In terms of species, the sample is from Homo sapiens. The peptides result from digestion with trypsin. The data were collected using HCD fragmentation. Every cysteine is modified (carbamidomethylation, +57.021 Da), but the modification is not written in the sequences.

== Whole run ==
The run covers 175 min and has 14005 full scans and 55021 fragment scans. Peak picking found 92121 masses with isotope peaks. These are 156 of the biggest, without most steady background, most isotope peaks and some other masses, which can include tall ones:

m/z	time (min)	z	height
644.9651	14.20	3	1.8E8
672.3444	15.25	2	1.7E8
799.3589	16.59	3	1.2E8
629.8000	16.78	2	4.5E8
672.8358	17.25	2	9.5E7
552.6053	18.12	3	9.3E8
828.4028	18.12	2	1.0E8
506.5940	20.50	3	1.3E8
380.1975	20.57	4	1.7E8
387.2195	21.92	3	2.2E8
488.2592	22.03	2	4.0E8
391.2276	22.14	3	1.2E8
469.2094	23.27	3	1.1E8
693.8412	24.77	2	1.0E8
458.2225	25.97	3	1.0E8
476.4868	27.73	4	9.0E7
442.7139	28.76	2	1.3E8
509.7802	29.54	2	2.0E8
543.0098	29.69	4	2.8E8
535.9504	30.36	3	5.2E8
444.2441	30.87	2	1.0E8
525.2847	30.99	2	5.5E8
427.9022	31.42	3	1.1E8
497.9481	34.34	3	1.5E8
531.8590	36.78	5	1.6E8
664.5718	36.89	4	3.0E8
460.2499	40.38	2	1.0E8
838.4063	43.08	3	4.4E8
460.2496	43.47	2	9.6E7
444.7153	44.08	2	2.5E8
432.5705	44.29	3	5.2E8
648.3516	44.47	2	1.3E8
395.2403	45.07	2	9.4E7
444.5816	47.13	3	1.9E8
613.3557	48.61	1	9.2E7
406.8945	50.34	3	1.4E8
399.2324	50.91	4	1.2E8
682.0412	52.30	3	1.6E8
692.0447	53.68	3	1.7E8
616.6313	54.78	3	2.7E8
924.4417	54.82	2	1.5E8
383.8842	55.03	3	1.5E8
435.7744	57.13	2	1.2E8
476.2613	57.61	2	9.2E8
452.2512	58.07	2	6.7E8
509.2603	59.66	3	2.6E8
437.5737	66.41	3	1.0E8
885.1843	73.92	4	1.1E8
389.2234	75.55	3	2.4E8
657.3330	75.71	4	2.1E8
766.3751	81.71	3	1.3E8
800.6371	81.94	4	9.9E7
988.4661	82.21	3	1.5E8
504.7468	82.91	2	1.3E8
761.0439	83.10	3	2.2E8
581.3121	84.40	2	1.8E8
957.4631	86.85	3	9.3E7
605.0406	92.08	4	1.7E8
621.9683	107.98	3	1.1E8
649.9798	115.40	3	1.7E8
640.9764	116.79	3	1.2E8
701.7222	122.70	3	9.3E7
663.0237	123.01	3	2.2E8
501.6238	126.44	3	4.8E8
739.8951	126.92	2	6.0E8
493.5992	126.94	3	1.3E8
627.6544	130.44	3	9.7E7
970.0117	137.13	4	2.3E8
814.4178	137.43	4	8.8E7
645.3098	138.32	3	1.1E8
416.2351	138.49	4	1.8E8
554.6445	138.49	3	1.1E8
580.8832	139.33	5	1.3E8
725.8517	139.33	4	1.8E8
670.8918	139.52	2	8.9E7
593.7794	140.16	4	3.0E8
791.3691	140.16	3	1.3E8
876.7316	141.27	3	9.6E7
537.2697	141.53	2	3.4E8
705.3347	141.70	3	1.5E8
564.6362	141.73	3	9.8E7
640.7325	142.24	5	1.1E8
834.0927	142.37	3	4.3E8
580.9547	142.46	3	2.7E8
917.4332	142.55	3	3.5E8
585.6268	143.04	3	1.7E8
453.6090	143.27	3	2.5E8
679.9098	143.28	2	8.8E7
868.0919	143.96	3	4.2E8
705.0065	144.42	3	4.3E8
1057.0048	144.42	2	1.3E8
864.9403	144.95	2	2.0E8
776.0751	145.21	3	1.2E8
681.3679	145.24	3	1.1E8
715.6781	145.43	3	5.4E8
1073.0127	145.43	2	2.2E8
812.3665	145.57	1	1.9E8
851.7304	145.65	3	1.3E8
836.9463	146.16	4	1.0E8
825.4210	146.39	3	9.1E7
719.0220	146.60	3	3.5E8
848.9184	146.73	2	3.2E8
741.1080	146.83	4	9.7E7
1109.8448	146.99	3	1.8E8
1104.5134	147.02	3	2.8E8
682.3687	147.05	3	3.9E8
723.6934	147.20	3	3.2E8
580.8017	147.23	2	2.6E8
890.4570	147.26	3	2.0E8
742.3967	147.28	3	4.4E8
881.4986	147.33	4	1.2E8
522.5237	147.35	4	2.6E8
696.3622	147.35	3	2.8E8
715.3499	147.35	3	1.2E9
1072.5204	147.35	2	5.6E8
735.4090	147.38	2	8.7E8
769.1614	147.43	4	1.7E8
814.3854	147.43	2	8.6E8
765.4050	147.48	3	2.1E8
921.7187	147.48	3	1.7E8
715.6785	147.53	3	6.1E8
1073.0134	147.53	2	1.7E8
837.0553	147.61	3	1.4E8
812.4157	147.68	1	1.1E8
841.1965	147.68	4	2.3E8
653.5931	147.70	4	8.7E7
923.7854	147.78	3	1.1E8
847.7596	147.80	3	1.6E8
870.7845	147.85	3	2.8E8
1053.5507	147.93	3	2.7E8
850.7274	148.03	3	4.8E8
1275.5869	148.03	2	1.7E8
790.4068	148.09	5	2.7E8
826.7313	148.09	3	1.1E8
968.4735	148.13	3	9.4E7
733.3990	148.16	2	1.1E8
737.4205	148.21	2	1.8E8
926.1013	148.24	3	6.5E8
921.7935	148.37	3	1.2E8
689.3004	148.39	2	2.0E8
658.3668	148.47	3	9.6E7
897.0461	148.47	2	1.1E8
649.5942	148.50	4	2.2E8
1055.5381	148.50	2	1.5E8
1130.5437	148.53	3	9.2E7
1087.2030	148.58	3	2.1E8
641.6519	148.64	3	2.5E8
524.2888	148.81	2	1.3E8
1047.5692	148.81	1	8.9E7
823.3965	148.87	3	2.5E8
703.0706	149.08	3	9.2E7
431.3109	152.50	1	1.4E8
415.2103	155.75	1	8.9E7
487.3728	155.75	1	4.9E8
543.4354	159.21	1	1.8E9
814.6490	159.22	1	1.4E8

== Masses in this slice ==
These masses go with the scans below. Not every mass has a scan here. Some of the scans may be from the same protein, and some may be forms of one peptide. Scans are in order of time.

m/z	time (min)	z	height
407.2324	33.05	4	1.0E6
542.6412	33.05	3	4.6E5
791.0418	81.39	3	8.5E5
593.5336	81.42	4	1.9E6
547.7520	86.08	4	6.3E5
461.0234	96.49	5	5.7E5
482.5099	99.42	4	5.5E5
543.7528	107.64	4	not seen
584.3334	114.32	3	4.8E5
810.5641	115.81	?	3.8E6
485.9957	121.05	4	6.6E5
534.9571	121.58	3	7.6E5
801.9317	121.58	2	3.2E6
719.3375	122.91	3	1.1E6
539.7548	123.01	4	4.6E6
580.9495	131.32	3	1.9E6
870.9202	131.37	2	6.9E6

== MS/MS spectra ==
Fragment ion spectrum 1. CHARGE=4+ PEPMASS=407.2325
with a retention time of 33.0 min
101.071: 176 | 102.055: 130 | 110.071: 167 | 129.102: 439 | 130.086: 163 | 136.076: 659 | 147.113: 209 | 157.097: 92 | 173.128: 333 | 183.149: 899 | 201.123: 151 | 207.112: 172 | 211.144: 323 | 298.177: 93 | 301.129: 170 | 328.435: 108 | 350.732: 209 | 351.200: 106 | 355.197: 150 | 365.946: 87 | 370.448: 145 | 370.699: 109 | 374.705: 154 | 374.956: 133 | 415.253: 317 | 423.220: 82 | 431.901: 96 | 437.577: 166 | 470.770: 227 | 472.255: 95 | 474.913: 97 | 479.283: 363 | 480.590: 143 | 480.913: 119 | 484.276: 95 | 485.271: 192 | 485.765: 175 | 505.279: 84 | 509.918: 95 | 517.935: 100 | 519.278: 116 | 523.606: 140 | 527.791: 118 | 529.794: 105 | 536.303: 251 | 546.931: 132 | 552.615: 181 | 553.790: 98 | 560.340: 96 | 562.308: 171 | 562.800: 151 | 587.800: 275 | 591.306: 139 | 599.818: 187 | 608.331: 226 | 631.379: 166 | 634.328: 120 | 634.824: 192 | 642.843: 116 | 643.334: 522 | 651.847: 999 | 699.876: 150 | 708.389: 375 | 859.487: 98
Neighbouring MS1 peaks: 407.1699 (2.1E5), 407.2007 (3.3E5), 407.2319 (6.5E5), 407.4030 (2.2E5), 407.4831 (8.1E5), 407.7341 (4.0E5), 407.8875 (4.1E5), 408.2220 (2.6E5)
Likeliest peptide: IPLSGSNQEIRRQK - confident, 99%
Peak assignments:
- Imm-Q, 101.07
- Imm-E, 102.06
- y1-18, 129.10
- y1-17, 130.09
- y1, 147.11
- int(LS-28), 173.13
- a2, 183.15
- int(LS), 201.12
- b2, 211.14
- int(PLS), 298.18
- y5^2+, 350.73
- int(PLSG), 355.20
- y6^2+, 415.25
- y7-17^2+, 470.77
- y7^2+, 479.28
- y8-17^2+, 527.79
- y8^2+, 536.30
- y10-17^2+, 599.82
- y10^2+, 608.33
- y11-18^2+, 642.84
- y11-17^2+, 643.33
- y11^2+, 651.85
- y12-17^2+, 699.88
- y12^2+, 708.39

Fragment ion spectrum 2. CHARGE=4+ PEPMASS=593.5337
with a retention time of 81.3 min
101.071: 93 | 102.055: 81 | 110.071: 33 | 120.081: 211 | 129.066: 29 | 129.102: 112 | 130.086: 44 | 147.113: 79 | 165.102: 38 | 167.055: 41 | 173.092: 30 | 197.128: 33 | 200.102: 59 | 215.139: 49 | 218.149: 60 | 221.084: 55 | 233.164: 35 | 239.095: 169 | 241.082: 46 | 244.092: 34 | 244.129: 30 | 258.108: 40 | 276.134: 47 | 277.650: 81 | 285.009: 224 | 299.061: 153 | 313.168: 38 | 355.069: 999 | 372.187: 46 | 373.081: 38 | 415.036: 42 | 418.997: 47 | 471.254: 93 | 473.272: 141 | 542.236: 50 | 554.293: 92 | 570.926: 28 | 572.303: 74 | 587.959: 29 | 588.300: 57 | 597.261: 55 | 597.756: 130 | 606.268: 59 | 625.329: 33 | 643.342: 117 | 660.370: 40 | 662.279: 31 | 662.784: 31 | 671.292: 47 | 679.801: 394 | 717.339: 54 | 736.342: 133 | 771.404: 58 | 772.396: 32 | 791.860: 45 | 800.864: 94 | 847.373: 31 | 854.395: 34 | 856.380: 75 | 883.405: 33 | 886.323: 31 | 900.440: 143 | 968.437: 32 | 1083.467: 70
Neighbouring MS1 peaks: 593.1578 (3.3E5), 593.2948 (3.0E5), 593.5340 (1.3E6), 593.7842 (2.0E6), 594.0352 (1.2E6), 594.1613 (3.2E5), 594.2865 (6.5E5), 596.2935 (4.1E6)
Likeliest peptide: KDQVTAQEIFQDNHEDGPTAK - confident, 99%
Peak assignments:
- Imm-Q, 101.07
- Imm-E, 102.06
- Imm-H, 110.07
- Imm-F, 120.08
- y1-18, 129.10
- y1-17, 130.09
- y1, 147.11
- int(TA), 173.09
- int(AQ), 200.10
- y2, 218.15
- int(DQ), 244.09
- b2, 244.13
- int(QE), 258.11
- int(FQ), 276.13
- b5-18^2+, 277.65
- b6-18^2+, 313.17
- b3, 372.19
- b4, 471.25
- y5, 473.27
- y10^2+, 542.24
- b5-18, 554.29
- b5, 572.30
- y6, 588.30
- y11-18^2+, 597.26
- y11-17^2+, 597.76
- y11^2+, 606.27
- b6-18, 625.33
- b6, 643.34
- y12-17^2+, 671.29
- y12^2+, 679.80
- y7, 717.34
- y13^2+, 736.34
- b7, 771.40
- y14-18^2+, 791.86
- y14^2+, 800.86
- y8, 854.40
- y15-17^2+, 856.38
- b8-17, 883.41
- b8, 900.44
- y9, 968.44
- y10, 1083.47

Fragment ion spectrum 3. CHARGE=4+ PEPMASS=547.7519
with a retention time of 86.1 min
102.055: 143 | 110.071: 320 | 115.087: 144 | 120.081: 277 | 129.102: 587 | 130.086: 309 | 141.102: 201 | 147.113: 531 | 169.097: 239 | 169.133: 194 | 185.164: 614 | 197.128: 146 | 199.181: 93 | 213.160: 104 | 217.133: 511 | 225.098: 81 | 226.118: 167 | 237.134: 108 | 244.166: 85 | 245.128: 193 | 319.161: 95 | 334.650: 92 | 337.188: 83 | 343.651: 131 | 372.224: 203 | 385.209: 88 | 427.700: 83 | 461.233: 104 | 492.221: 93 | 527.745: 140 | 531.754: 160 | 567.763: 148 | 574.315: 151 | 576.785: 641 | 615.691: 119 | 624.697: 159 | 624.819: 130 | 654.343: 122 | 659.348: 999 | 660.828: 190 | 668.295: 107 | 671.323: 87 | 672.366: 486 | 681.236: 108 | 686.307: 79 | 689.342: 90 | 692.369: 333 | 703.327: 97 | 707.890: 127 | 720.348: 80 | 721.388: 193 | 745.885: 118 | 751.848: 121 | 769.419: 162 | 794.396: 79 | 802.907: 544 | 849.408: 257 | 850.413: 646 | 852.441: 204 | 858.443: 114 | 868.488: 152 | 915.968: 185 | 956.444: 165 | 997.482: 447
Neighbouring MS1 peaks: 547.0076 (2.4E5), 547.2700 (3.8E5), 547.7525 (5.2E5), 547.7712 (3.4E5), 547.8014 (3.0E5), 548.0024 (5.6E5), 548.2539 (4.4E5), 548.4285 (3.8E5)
Likeliest peptide: SHRGM[+15.9949]TPAEAEM[+15.9949]HFLENAK - confident, 99%
Peak assignments:
- Imm-E, 102.06
- Imm-H, 110.07
- Imm-F, 120.08
- y1-18, 129.10
- y1-17, 130.09
- y1, 147.11
- b2, 225.10
- b6-18^2+, 334.65
- b6^2+, 343.65
- b8^2+, 427.70
- y4, 461.23
- b9^2+, 492.22
- b10^2+, 527.75
- parent-64^4+, 531.75
- y9^2+, 567.76
- y5, 574.32
- b6-18, 668.30
- y12-64^2+, 671.32
- b6, 686.31
- y12^2+, 703.33
- y6, 721.39
- y13^2+, 751.85
- y7, 858.44

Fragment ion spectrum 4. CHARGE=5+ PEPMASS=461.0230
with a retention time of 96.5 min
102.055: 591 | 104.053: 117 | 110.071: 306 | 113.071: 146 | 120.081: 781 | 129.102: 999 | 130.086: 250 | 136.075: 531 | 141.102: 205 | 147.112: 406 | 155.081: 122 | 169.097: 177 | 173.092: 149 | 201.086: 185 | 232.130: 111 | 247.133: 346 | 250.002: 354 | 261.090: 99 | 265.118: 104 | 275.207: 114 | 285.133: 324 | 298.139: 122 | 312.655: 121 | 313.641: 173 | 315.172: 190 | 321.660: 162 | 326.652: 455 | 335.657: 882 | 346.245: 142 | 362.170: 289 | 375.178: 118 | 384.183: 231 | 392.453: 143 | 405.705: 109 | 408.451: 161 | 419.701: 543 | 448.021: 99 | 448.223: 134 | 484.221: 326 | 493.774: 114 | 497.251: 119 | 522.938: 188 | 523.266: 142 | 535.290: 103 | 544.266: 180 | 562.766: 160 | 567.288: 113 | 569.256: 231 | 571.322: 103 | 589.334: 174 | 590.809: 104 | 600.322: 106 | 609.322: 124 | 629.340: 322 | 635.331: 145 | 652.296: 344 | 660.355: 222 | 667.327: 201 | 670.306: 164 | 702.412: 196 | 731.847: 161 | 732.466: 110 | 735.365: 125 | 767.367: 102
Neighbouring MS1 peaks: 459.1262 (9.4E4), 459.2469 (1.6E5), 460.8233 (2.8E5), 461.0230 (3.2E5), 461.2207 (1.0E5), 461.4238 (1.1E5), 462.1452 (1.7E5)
Likeliest peptide: SHRGMTPAEAEM[+15.9949]HFLENAKK via the M+1 peak - confident, 99%
Peak assignments:
- Imm-E, 102.06
- Imm-M, 104.05
- Imm-H, 110.07
- Imm-F, 120.08
- y1-18, 129.10
- y1-17, 130.09
- int(PA-28), 141.10
- y1, 147.11
- int(PA), 169.10
- int(AE-28), 173.09
- int(AE), 201.09
- y2, 275.21
- b5^2+, 285.13
- int(PAE), 298.14
- b6-18^2+, 326.65
- b6^2+, 335.66
- y3, 346.25
- b7-18^2+, 375.18
- b7^2+, 384.18
- b8^2+, 419.70
- parent-64^5+, 448.02
- parent-64^5+ 13C, 448.22
- b9^2+, 484.22
- y8^2+, 493.77
- y9-64^2+, 535.29
- y14^3+, 544.27
- y9^2+, 567.29
- b5, 569.26
- y5-18, 571.32
- y5, 589.33
- y11-64^2+, 635.33
- b17^3+, 652.30
- y11^2+, 667.33
- b6, 670.31
- y6, 702.41
- y12^2+, 731.85
- b7, 767.37

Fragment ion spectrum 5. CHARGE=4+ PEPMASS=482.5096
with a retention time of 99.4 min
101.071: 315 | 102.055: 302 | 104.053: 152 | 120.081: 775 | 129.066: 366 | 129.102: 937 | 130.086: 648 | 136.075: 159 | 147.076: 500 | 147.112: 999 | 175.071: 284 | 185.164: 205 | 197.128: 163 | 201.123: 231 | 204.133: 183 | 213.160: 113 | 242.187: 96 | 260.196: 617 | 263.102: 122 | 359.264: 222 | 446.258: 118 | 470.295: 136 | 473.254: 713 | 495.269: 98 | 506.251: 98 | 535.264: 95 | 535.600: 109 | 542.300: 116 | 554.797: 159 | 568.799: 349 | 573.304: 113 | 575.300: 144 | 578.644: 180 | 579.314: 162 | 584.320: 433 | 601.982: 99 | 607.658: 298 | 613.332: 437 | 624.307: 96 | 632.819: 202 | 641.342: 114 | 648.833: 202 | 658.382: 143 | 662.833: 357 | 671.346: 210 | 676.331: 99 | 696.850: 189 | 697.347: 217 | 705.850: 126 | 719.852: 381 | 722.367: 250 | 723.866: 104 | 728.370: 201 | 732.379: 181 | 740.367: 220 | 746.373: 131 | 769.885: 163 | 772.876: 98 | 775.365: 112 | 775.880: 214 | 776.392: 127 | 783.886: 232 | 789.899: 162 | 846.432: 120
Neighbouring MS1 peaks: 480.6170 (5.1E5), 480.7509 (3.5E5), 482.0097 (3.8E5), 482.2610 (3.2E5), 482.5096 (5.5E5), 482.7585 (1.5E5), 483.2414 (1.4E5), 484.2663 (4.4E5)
Likeliest peptide: SSQVQRRFFMGNQVLK via the M+2 peak - confident, 99%
Peak assignments:
- Imm-Q, 101.07
- Imm-M, 104.05
- Imm-F, 120.08
- y1-18, 129.10
- y1-17, 130.09
- a2, 147.08
- y1, 147.11
- b2, 175.07
- int(VL-28), 185.16
- int(VL), 213.16
- y2-18, 242.19
- y2, 260.20
- y3, 359.26
- y4-17, 470.30
- b8^2+, 495.27
- b9^2+, 568.80
- y14^3+, 584.32
- y15^3+, 613.33
- y6, 658.38
- b11^2+, 662.83
- b12^2+, 719.85
- b13-17^2+, 775.37
- b13^2+, 783.89

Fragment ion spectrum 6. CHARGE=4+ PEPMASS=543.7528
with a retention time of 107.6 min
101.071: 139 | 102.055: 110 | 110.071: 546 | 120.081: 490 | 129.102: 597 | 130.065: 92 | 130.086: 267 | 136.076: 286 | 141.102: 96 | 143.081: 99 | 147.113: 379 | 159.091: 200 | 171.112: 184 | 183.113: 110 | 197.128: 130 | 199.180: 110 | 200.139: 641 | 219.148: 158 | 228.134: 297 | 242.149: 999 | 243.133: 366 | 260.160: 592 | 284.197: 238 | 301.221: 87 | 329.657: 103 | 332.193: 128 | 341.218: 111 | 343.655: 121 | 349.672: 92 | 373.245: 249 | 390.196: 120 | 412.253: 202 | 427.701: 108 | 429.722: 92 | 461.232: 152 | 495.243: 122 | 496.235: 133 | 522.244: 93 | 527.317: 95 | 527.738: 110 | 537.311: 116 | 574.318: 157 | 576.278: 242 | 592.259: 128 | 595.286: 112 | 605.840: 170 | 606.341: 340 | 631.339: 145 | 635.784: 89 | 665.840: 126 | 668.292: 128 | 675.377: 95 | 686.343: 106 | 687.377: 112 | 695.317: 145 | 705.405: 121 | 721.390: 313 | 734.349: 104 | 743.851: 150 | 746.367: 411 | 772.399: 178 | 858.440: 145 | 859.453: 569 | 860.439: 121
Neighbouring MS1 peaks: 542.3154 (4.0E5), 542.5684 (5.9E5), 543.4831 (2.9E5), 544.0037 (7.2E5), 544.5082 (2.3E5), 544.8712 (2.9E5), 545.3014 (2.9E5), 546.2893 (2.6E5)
Against scan 3, this peptide measures about 16.00 Da lighter. Recurring here: scan 3's b6^2+, b8^2+, b10^2+, y1, y4, y5, y6 and y7. Moved by the same mass, divided by the ion's charge: scan 3's y12^2+ to 695.32, y13^2+ to 743.85.
Likeliest peptide: SHRGM[+15.9949]TPAEAEMHFLENAK - confident, 99%
Peak assignments:
- Imm-E, 102.06
- Imm-H, 110.07
- Imm-F, 120.08
- y1-18, 129.10
- y1-17, 130.09
- y1, 147.11
- y2-18, 200.14
- y3, 332.19
- b6^2+, 343.66
- b8^2+, 427.70
- y7^2+, 429.72
- y4, 461.23
- y8^2+, 495.24
- y13^3+, 496.24
- b10^2+, 527.74
- y5, 574.32
- b11^2+, 592.26
- y10^2+, 595.29
- b6-18, 668.29
- y12^2+, 695.32
- y6, 721.39
- y13^2+, 743.85
- y7, 858.44

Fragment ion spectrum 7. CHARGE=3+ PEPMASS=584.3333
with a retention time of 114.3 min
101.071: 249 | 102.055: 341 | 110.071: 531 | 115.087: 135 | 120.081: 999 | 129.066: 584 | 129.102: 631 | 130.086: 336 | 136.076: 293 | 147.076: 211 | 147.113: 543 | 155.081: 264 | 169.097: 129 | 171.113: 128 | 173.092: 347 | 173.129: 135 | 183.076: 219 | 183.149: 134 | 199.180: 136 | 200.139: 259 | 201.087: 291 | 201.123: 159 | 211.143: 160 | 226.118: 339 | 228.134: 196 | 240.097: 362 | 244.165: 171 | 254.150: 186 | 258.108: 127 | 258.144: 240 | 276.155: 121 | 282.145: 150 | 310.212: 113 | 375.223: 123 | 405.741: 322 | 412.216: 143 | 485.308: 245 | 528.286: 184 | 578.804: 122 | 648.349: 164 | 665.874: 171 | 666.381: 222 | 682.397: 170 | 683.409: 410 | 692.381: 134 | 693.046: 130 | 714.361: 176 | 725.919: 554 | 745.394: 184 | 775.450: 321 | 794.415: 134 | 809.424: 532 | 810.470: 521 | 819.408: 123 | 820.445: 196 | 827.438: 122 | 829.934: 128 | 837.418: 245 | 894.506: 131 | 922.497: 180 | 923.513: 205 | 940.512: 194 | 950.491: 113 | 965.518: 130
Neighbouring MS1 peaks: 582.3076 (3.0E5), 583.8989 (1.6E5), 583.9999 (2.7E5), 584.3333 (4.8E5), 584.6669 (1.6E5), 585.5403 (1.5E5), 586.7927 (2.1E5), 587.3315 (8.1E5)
Likeliest peptide: EAVSGRVQLPQPLVEK via the M+1 peak - confident, 99%
Peak assignments:
- Imm-Q, 101.07
- a1, 102.06
- y1-18, 129.10
- y1-17, 130.09
- y1, 147.11
- a2, 173.09
- b2-18, 183.08
- b2, 201.09
- y2-18, 258.14
- y2, 276.16
- b3-18, 282.15
- int(PLV), 310.21
- y3, 375.22
- y7^2+, 405.74
- y12^2+, 682.40
- y13^2+, 725.92
- y14^2+, 775.45
- b8-18, 809.42
- y7, 810.47
- b8, 827.44
- b9-18, 922.50
- b9, 940.51

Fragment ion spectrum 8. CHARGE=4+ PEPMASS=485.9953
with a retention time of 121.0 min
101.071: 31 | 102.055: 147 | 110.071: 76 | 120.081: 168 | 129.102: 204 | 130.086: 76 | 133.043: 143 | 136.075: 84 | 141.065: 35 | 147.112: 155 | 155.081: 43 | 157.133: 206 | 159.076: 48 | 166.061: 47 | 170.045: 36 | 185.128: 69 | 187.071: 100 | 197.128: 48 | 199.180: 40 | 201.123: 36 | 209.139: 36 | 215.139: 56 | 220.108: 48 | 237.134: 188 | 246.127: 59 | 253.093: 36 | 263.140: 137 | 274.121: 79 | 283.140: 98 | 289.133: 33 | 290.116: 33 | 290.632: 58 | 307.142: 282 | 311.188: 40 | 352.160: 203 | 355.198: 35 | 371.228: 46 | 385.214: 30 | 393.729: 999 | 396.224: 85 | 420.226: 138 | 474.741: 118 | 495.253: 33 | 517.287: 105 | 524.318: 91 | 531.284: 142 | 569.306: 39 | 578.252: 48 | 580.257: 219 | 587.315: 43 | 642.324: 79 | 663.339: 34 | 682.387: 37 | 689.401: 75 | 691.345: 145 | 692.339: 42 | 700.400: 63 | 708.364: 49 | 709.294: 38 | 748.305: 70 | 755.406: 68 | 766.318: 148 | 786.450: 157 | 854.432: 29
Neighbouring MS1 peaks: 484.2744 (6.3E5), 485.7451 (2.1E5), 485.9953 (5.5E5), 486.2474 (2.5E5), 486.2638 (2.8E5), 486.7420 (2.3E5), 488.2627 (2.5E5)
Likeliest peptide: VHDPEIKEIIGECICK via the M+1 peak - confident, 99%
Peak assignments:
- Imm-E, 102.06
- Imm-H, 110.07
- y1-18, 129.10
- y1-17, 130.09
- Imm-C(cam), 133.04
- y1, 147.11
- a2, 209.14
- b2, 237.13
- y2-18, 289.13
- y2-17, 290.12
- y4^2+, 290.63
- y2, 307.14
- b3, 352.16
- int(EIK), 371.23
- y3, 420.23
- b8^2+, 474.74
- b9^2+, 531.28
- b5, 578.25
- y4, 580.26
- b6, 691.35
- y5, 709.29
- y6-18, 748.31
- y6, 766.32

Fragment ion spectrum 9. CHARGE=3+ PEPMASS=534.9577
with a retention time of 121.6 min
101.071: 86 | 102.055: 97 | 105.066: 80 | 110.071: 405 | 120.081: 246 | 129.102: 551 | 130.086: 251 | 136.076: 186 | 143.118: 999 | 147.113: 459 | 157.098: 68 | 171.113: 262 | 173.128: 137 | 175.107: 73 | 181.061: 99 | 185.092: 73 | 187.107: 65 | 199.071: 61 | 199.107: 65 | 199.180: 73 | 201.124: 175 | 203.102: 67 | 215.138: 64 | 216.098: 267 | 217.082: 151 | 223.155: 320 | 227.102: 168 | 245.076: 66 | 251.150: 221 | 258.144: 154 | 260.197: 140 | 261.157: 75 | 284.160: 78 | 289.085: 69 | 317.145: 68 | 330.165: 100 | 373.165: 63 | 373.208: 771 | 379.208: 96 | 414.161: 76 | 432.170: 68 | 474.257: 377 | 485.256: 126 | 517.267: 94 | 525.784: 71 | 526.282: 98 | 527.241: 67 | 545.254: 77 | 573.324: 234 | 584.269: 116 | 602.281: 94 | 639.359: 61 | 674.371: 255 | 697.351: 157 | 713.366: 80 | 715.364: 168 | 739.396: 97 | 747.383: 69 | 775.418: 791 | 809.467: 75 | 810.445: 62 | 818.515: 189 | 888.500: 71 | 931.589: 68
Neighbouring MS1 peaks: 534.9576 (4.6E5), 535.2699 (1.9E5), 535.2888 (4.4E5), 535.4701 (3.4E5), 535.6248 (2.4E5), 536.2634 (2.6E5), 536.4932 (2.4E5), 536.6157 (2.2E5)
Likeliest peptide: GISQTN[+0.9840]LITTVTPEK - probable, 90%; alternatively GISQ[+0.9840]TNLITTVTPEK - unlikely, 5%
These differ only in where the modification sits.
Peak assignments, taking the likeliest candidate:
- Imm-Q, 101.07
- Imm-E, 102.06
- y1-18, 129.10
- y1-17, 130.09
- a2, 143.12
- y1, 147.11
- b2, 171.11
- int(IS-28), 173.13
- int(TT-28), 175.11
- int(TT-18), 185.09
- y3^2+, 187.11
- int(TN[+0.9840]-18), 199.07
- int(TP), 199.11
- int(IS), 201.12
- int(TT), 203.10
- int(IT), 215.14
- int(SQ), 216.10
- int(TN[+0.9840]), 217.08
- int(PE), 227.10
- b3, 258.14
- int(SQT), 317.15
- int(TN[+0.9840]L), 330.17
- y3, 373.21
- y7-18^2+, 379.21
- int(SQTN[+0.9840]), 432.17
- y4, 474.26
- y5, 573.32
- b6-18, 584.27
- b6, 602.28
- y6, 674.37
- b7-18, 697.35
- b7, 715.36
- y7, 775.42
- b8-18, 810.45
- y8, 888.50

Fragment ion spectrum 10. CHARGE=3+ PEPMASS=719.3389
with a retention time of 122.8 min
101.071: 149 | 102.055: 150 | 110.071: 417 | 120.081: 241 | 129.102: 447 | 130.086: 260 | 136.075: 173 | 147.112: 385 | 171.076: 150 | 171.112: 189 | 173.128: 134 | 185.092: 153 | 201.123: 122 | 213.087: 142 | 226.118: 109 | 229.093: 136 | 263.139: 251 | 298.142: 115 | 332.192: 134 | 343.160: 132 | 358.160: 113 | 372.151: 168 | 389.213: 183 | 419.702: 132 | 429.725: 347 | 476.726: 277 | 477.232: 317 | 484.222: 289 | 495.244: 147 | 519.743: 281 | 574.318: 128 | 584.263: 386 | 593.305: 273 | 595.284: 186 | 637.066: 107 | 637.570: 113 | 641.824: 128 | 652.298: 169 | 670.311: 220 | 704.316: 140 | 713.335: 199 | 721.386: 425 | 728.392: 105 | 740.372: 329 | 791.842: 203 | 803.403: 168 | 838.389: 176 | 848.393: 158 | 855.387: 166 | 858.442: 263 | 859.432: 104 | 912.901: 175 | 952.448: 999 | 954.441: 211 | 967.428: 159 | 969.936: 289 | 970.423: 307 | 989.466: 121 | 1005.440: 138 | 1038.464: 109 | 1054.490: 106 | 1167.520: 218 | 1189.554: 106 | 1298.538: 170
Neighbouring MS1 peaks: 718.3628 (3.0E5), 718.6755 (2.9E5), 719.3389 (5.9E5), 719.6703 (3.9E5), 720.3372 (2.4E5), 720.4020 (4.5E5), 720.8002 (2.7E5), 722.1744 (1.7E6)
Compared with scan 6, this peptide measures about 15.99 Da lighter. The peaks in common include that scan's y1, y3, y5, y6, y7, y7^2+, y8^2+ and y10^2+. Moved by the same mass, divided by the ion's charge: scan 6's b8^2+ to 419.70, b10^2+ to 519.74, b11^2+ to 584.26.
Likeliest peptide: SHRGMTPAEAEMHFLENAK - confident, 99%
Peak assignments:
- Imm-E, 102.06
- Imm-H, 110.07
- Imm-F, 120.08
- y1-18, 129.10
- y1-17, 130.09
- y1, 147.11
- y2-17, 201.12
- y3, 332.19
- b8^2+, 419.70
- y7^2+, 429.73
- b9^2+, 484.22
- y8^2+, 495.24
- b10^2+, 519.74
- y5, 574.32
- b11^2+, 584.26
- y10^2+, 595.28
- b6-18, 652.30
- b6, 670.31
- parent-18^3+, 713.34
- y6, 721.39
- b14^2+, 791.84
- b8, 838.39
- b15^2+, 848.39
- y7, 858.44
- b16^2+, 912.90
- b9, 967.43
- b17^2+, 969.94
- b18^2+, 1005.44
- b10, 1038.46
- b11, 1167.52
- y10, 1189.55
- b12, 1298.54

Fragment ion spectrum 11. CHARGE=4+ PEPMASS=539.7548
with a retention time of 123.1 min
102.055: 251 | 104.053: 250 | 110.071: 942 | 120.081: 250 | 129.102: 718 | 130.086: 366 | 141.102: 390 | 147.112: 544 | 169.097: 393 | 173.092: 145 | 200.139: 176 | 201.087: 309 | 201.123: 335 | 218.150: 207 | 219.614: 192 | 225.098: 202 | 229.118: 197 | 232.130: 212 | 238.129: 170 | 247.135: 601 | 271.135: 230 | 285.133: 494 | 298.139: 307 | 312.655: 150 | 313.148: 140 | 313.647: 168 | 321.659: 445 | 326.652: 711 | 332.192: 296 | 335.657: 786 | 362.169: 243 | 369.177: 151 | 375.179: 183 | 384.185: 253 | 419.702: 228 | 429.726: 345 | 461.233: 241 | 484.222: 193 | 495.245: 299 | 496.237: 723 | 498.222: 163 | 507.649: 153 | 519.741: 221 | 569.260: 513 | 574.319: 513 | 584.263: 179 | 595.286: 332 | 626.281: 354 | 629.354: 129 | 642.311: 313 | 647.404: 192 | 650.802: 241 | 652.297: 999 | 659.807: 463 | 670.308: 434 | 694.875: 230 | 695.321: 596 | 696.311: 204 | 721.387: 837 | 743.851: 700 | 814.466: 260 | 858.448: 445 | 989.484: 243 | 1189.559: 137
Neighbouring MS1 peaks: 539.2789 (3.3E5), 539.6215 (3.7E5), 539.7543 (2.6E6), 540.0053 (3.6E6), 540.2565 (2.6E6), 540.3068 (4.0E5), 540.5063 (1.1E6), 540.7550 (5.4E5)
Same neutral mass as scan 10, at another charge and at about the same time. Shared peaks include that scan's y3, y5, y6, y7, y7^2+, y8^2+, y10 and y10^2+.
Likeliest peptide: SHRGMTPAEAEMHFLENAK - confident, 99%
Peak assignments:
- Imm-E, 102.06
- Imm-M, 104.05
- Imm-H, 110.07
- Imm-F, 120.08
- y1-18, 129.10
- y1-17, 130.09
- int(PA-28), 141.10
- y1, 147.11
- int(PA), 169.10
- int(AE-28), 173.09
- y2-18, 200.14
- int(AE), 201.09
- y2-17, 201.12
- y2, 218.15
- b4^2+, 219.61
- b2, 225.10
- b5^2+, 285.13
- int(PAE), 298.14
- b6-18^2+, 326.65
- y3, 332.19
- b6^2+, 335.66
- int(PAEA), 369.18
- b7-18^2+, 375.18
- b7^2+, 384.19
- b8^2+, 419.70
- y7^2+, 429.73
- y4, 461.23
- b9^2+, 484.22
- y8^2+, 495.25
- y13^3+, 496.24
- int(PAEAE), 498.22
- b10^2+, 519.74
- b5, 569.26
- y5, 574.32
- b11^2+, 584.26
- y10^2+, 595.29
- a6, 642.31
- y11-18^2+, 650.80
- b6-18, 652.30
- y11^2+, 659.81
- b6, 670.31
- y12^2+, 695.32
- y6, 721.39
- y13^2+, 743.85
- y7, 858.45
- y8, 989.48
- y10, 1189.56

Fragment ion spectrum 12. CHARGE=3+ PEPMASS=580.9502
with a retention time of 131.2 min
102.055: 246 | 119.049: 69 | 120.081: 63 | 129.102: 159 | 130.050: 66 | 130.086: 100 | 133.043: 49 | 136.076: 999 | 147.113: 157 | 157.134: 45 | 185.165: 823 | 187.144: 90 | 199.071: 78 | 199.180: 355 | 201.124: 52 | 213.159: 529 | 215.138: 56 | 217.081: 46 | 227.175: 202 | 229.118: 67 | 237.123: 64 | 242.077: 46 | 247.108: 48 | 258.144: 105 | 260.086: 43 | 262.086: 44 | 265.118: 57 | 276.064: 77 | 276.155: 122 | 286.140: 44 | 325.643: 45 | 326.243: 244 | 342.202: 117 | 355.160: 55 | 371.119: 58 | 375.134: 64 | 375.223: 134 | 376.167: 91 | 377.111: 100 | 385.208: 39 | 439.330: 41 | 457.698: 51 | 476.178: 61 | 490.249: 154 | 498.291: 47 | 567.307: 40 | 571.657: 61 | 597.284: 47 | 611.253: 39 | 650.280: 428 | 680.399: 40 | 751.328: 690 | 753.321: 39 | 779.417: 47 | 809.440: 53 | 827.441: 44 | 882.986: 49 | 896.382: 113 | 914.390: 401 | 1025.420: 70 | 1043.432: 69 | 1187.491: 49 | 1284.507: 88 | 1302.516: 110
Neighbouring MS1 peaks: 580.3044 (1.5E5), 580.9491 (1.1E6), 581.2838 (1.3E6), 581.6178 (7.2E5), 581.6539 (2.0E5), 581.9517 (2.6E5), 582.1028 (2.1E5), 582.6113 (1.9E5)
Likeliest peptide: VILLDGSEYTCDVEK - confident, 99%
Peak assignments:
- Imm-E, 102.06
- y1-18, 129.10
- y1-17, 130.09
- Imm-C(cam), 133.04
- Imm-Y, 136.08
- y1, 147.11
- a2, 185.17
- int(SE-18), 199.07
- int(IL-28), 199.18
- int(LD-28), 201.12
- b2, 213.16
- int(SE), 217.08
- int(IL), 227.18
- int(LD), 229.12
- int(YT-28), 237.12
- int(DGS-18), 242.08
- int(YT-18), 247.11
- y2-18, 258.14
- int(DGS), 260.09
- int(TC), 262.09
- int(YT), 265.12
- int(CD), 276.06
- y2, 276.16
- int(LDG), 286.14
- y5^2+, 325.64
- b3, 326.24
- int(LLD), 342.20
- int(CDV), 375.13
- y3, 375.22
- y6^2+, 376.17
- int(TCD), 377.11
- b4, 439.33
- y7^2+, 457.70
- int(TCDV), 476.18
- y4, 490.25
- y5, 650.28
- b7-18, 680.40
- y6, 751.33
- b8-18, 809.44
- y7-18, 896.38
- y7, 914.39
- y8-18, 1025.42
- y8, 1043.43
- y10, 1187.49
- y11-18, 1284.51
- y11, 1302.52

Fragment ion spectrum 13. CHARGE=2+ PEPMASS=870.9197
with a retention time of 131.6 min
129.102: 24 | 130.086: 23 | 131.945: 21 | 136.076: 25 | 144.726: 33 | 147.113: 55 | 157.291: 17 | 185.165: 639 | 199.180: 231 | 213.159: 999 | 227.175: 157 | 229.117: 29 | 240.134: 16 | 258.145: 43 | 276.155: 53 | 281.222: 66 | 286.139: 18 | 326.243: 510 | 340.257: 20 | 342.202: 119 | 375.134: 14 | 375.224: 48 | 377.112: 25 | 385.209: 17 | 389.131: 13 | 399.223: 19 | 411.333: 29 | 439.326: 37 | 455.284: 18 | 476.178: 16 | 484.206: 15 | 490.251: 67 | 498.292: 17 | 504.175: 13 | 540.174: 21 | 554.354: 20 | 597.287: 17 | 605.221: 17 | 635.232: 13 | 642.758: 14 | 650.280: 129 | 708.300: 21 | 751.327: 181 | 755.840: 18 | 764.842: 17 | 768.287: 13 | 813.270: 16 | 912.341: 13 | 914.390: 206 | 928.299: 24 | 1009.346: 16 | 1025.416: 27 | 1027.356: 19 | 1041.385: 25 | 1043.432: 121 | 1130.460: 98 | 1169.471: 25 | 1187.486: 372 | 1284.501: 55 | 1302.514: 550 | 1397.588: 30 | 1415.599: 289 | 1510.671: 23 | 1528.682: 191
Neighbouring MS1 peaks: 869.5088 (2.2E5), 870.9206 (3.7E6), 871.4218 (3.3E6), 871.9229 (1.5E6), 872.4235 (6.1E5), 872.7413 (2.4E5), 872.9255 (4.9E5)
The same neutral mass as scan 12, in a different charge state and at about the same time. Shared peaks include scan 12's y3, y4, y5, y6, y7, y8, y10 and y11.
Likeliest peptide: VILLDGSEYTCDVEK - confident, 99%
Peak assignments:
- y1-18, 129.10
- y1-17, 130.09
- Imm-Y, 136.08
- y1, 147.11
- a2, 185.17
- int(IL-28), 199.18
- b2, 213.16
- int(IL), 227.18
- int(LD), 229.12
- y2-18, 258.15
- y2, 276.16
- int(LDG), 286.14
- b3, 326.24
- int(ILL), 340.26
- int(LLD), 342.20
- int(CDV), 375.13
- y3, 375.22
- int(TCD), 377.11
- int(DGSE), 389.13
- int(LLDG), 399.22
- a4, 411.33
- b4, 439.33
- int(ILLD), 455.28
- int(TCDV), 476.18
- y4, 490.25
- int(CDVE), 504.18
- int(YTCD), 540.17
- b5, 554.35
- y11-18^2+, 642.76
- y5, 650.28
- y12^2+, 708.30
- y6, 751.33
- y13-18^2+, 755.84
- y13^2+, 764.84
- y7, 914.39
- y8-18, 1025.42
- y8, 1043.43
- y9, 1130.46
- y10-18, 1169.47
- y10, 1187.49
- y11-18, 1284.50
- y11, 1302.51
- y12-18, 1397.59
- y12, 1415.60
- y13-18, 1510.67
- y13, 1528.68

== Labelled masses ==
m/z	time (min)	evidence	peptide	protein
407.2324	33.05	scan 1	IPLSGSNQEIRRQK	ERMN
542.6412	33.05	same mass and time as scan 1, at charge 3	IPLSGSNQEIRRQK	ERMN
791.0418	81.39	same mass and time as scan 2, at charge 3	KDQVTAQEIFQDNHEDGPTAK	XRCC5
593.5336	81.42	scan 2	KDQVTAQEIFQDNHEDGPTAK	XRCC5
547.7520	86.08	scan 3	SHRGM[+15.9949]TPAEAEM[+15.9949]HFLENAK	EPB41L3
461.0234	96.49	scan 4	SHRGMTPAEAEM[+15.9949]HFLENAKK via the M+1 peak	EPB41L3
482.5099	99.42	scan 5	SSQVQRRFFMGNQVLK via the M+2 peak	XRCC5
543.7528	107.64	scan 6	SHRGM[+15.9949]TPAEAEMHFLENAK	EPB41L3
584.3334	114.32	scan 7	EAVSGRVQLPQPLVEK via the M+1 peak	WNK2
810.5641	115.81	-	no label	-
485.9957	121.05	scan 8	VHDPEIKEIIGECICK via the M+1 peak	WNK2
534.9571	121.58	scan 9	GISQTN[+0.9840]LITTVTPEK (site uncertain)	EPB41L3
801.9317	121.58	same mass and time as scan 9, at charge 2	GISQTN[+0.9840]LITTVTPEK (site uncertain)	EPB41L3
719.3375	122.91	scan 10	SHRGMTPAEAEMHFLENAK	EPB41L3
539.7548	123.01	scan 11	SHRGMTPAEAEMHFLENAK	EPB41L3
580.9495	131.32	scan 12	VILLDGSEYTCDVEK	EPB41L3
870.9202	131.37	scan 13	VILLDGSEYTCDVEK	EPB41L3

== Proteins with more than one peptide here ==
- Scans 2 and 5: 2 peptides of X-ray repair cross-complementing protein 5 (XRCC5, P13010). These scans cover residues 348-363 and 545-565 of its 732 residues.
- Scans 3, 4, 6, 9, 10, 11, 12 and 13: 4 peptides of Band 4.1-like protein 3 (EPB41L3, Q9Y2J2). These scans cover residues 114-128, 273-292 and 458-472 of its 1087 residues.
- Scans 7 and 8: 2 peptides of Serine/threonine-protein kinase WNK2 (WNK2, Q9Y3S1). These scans cover residues 421-436 and 1647-1662 of its 2297 residues.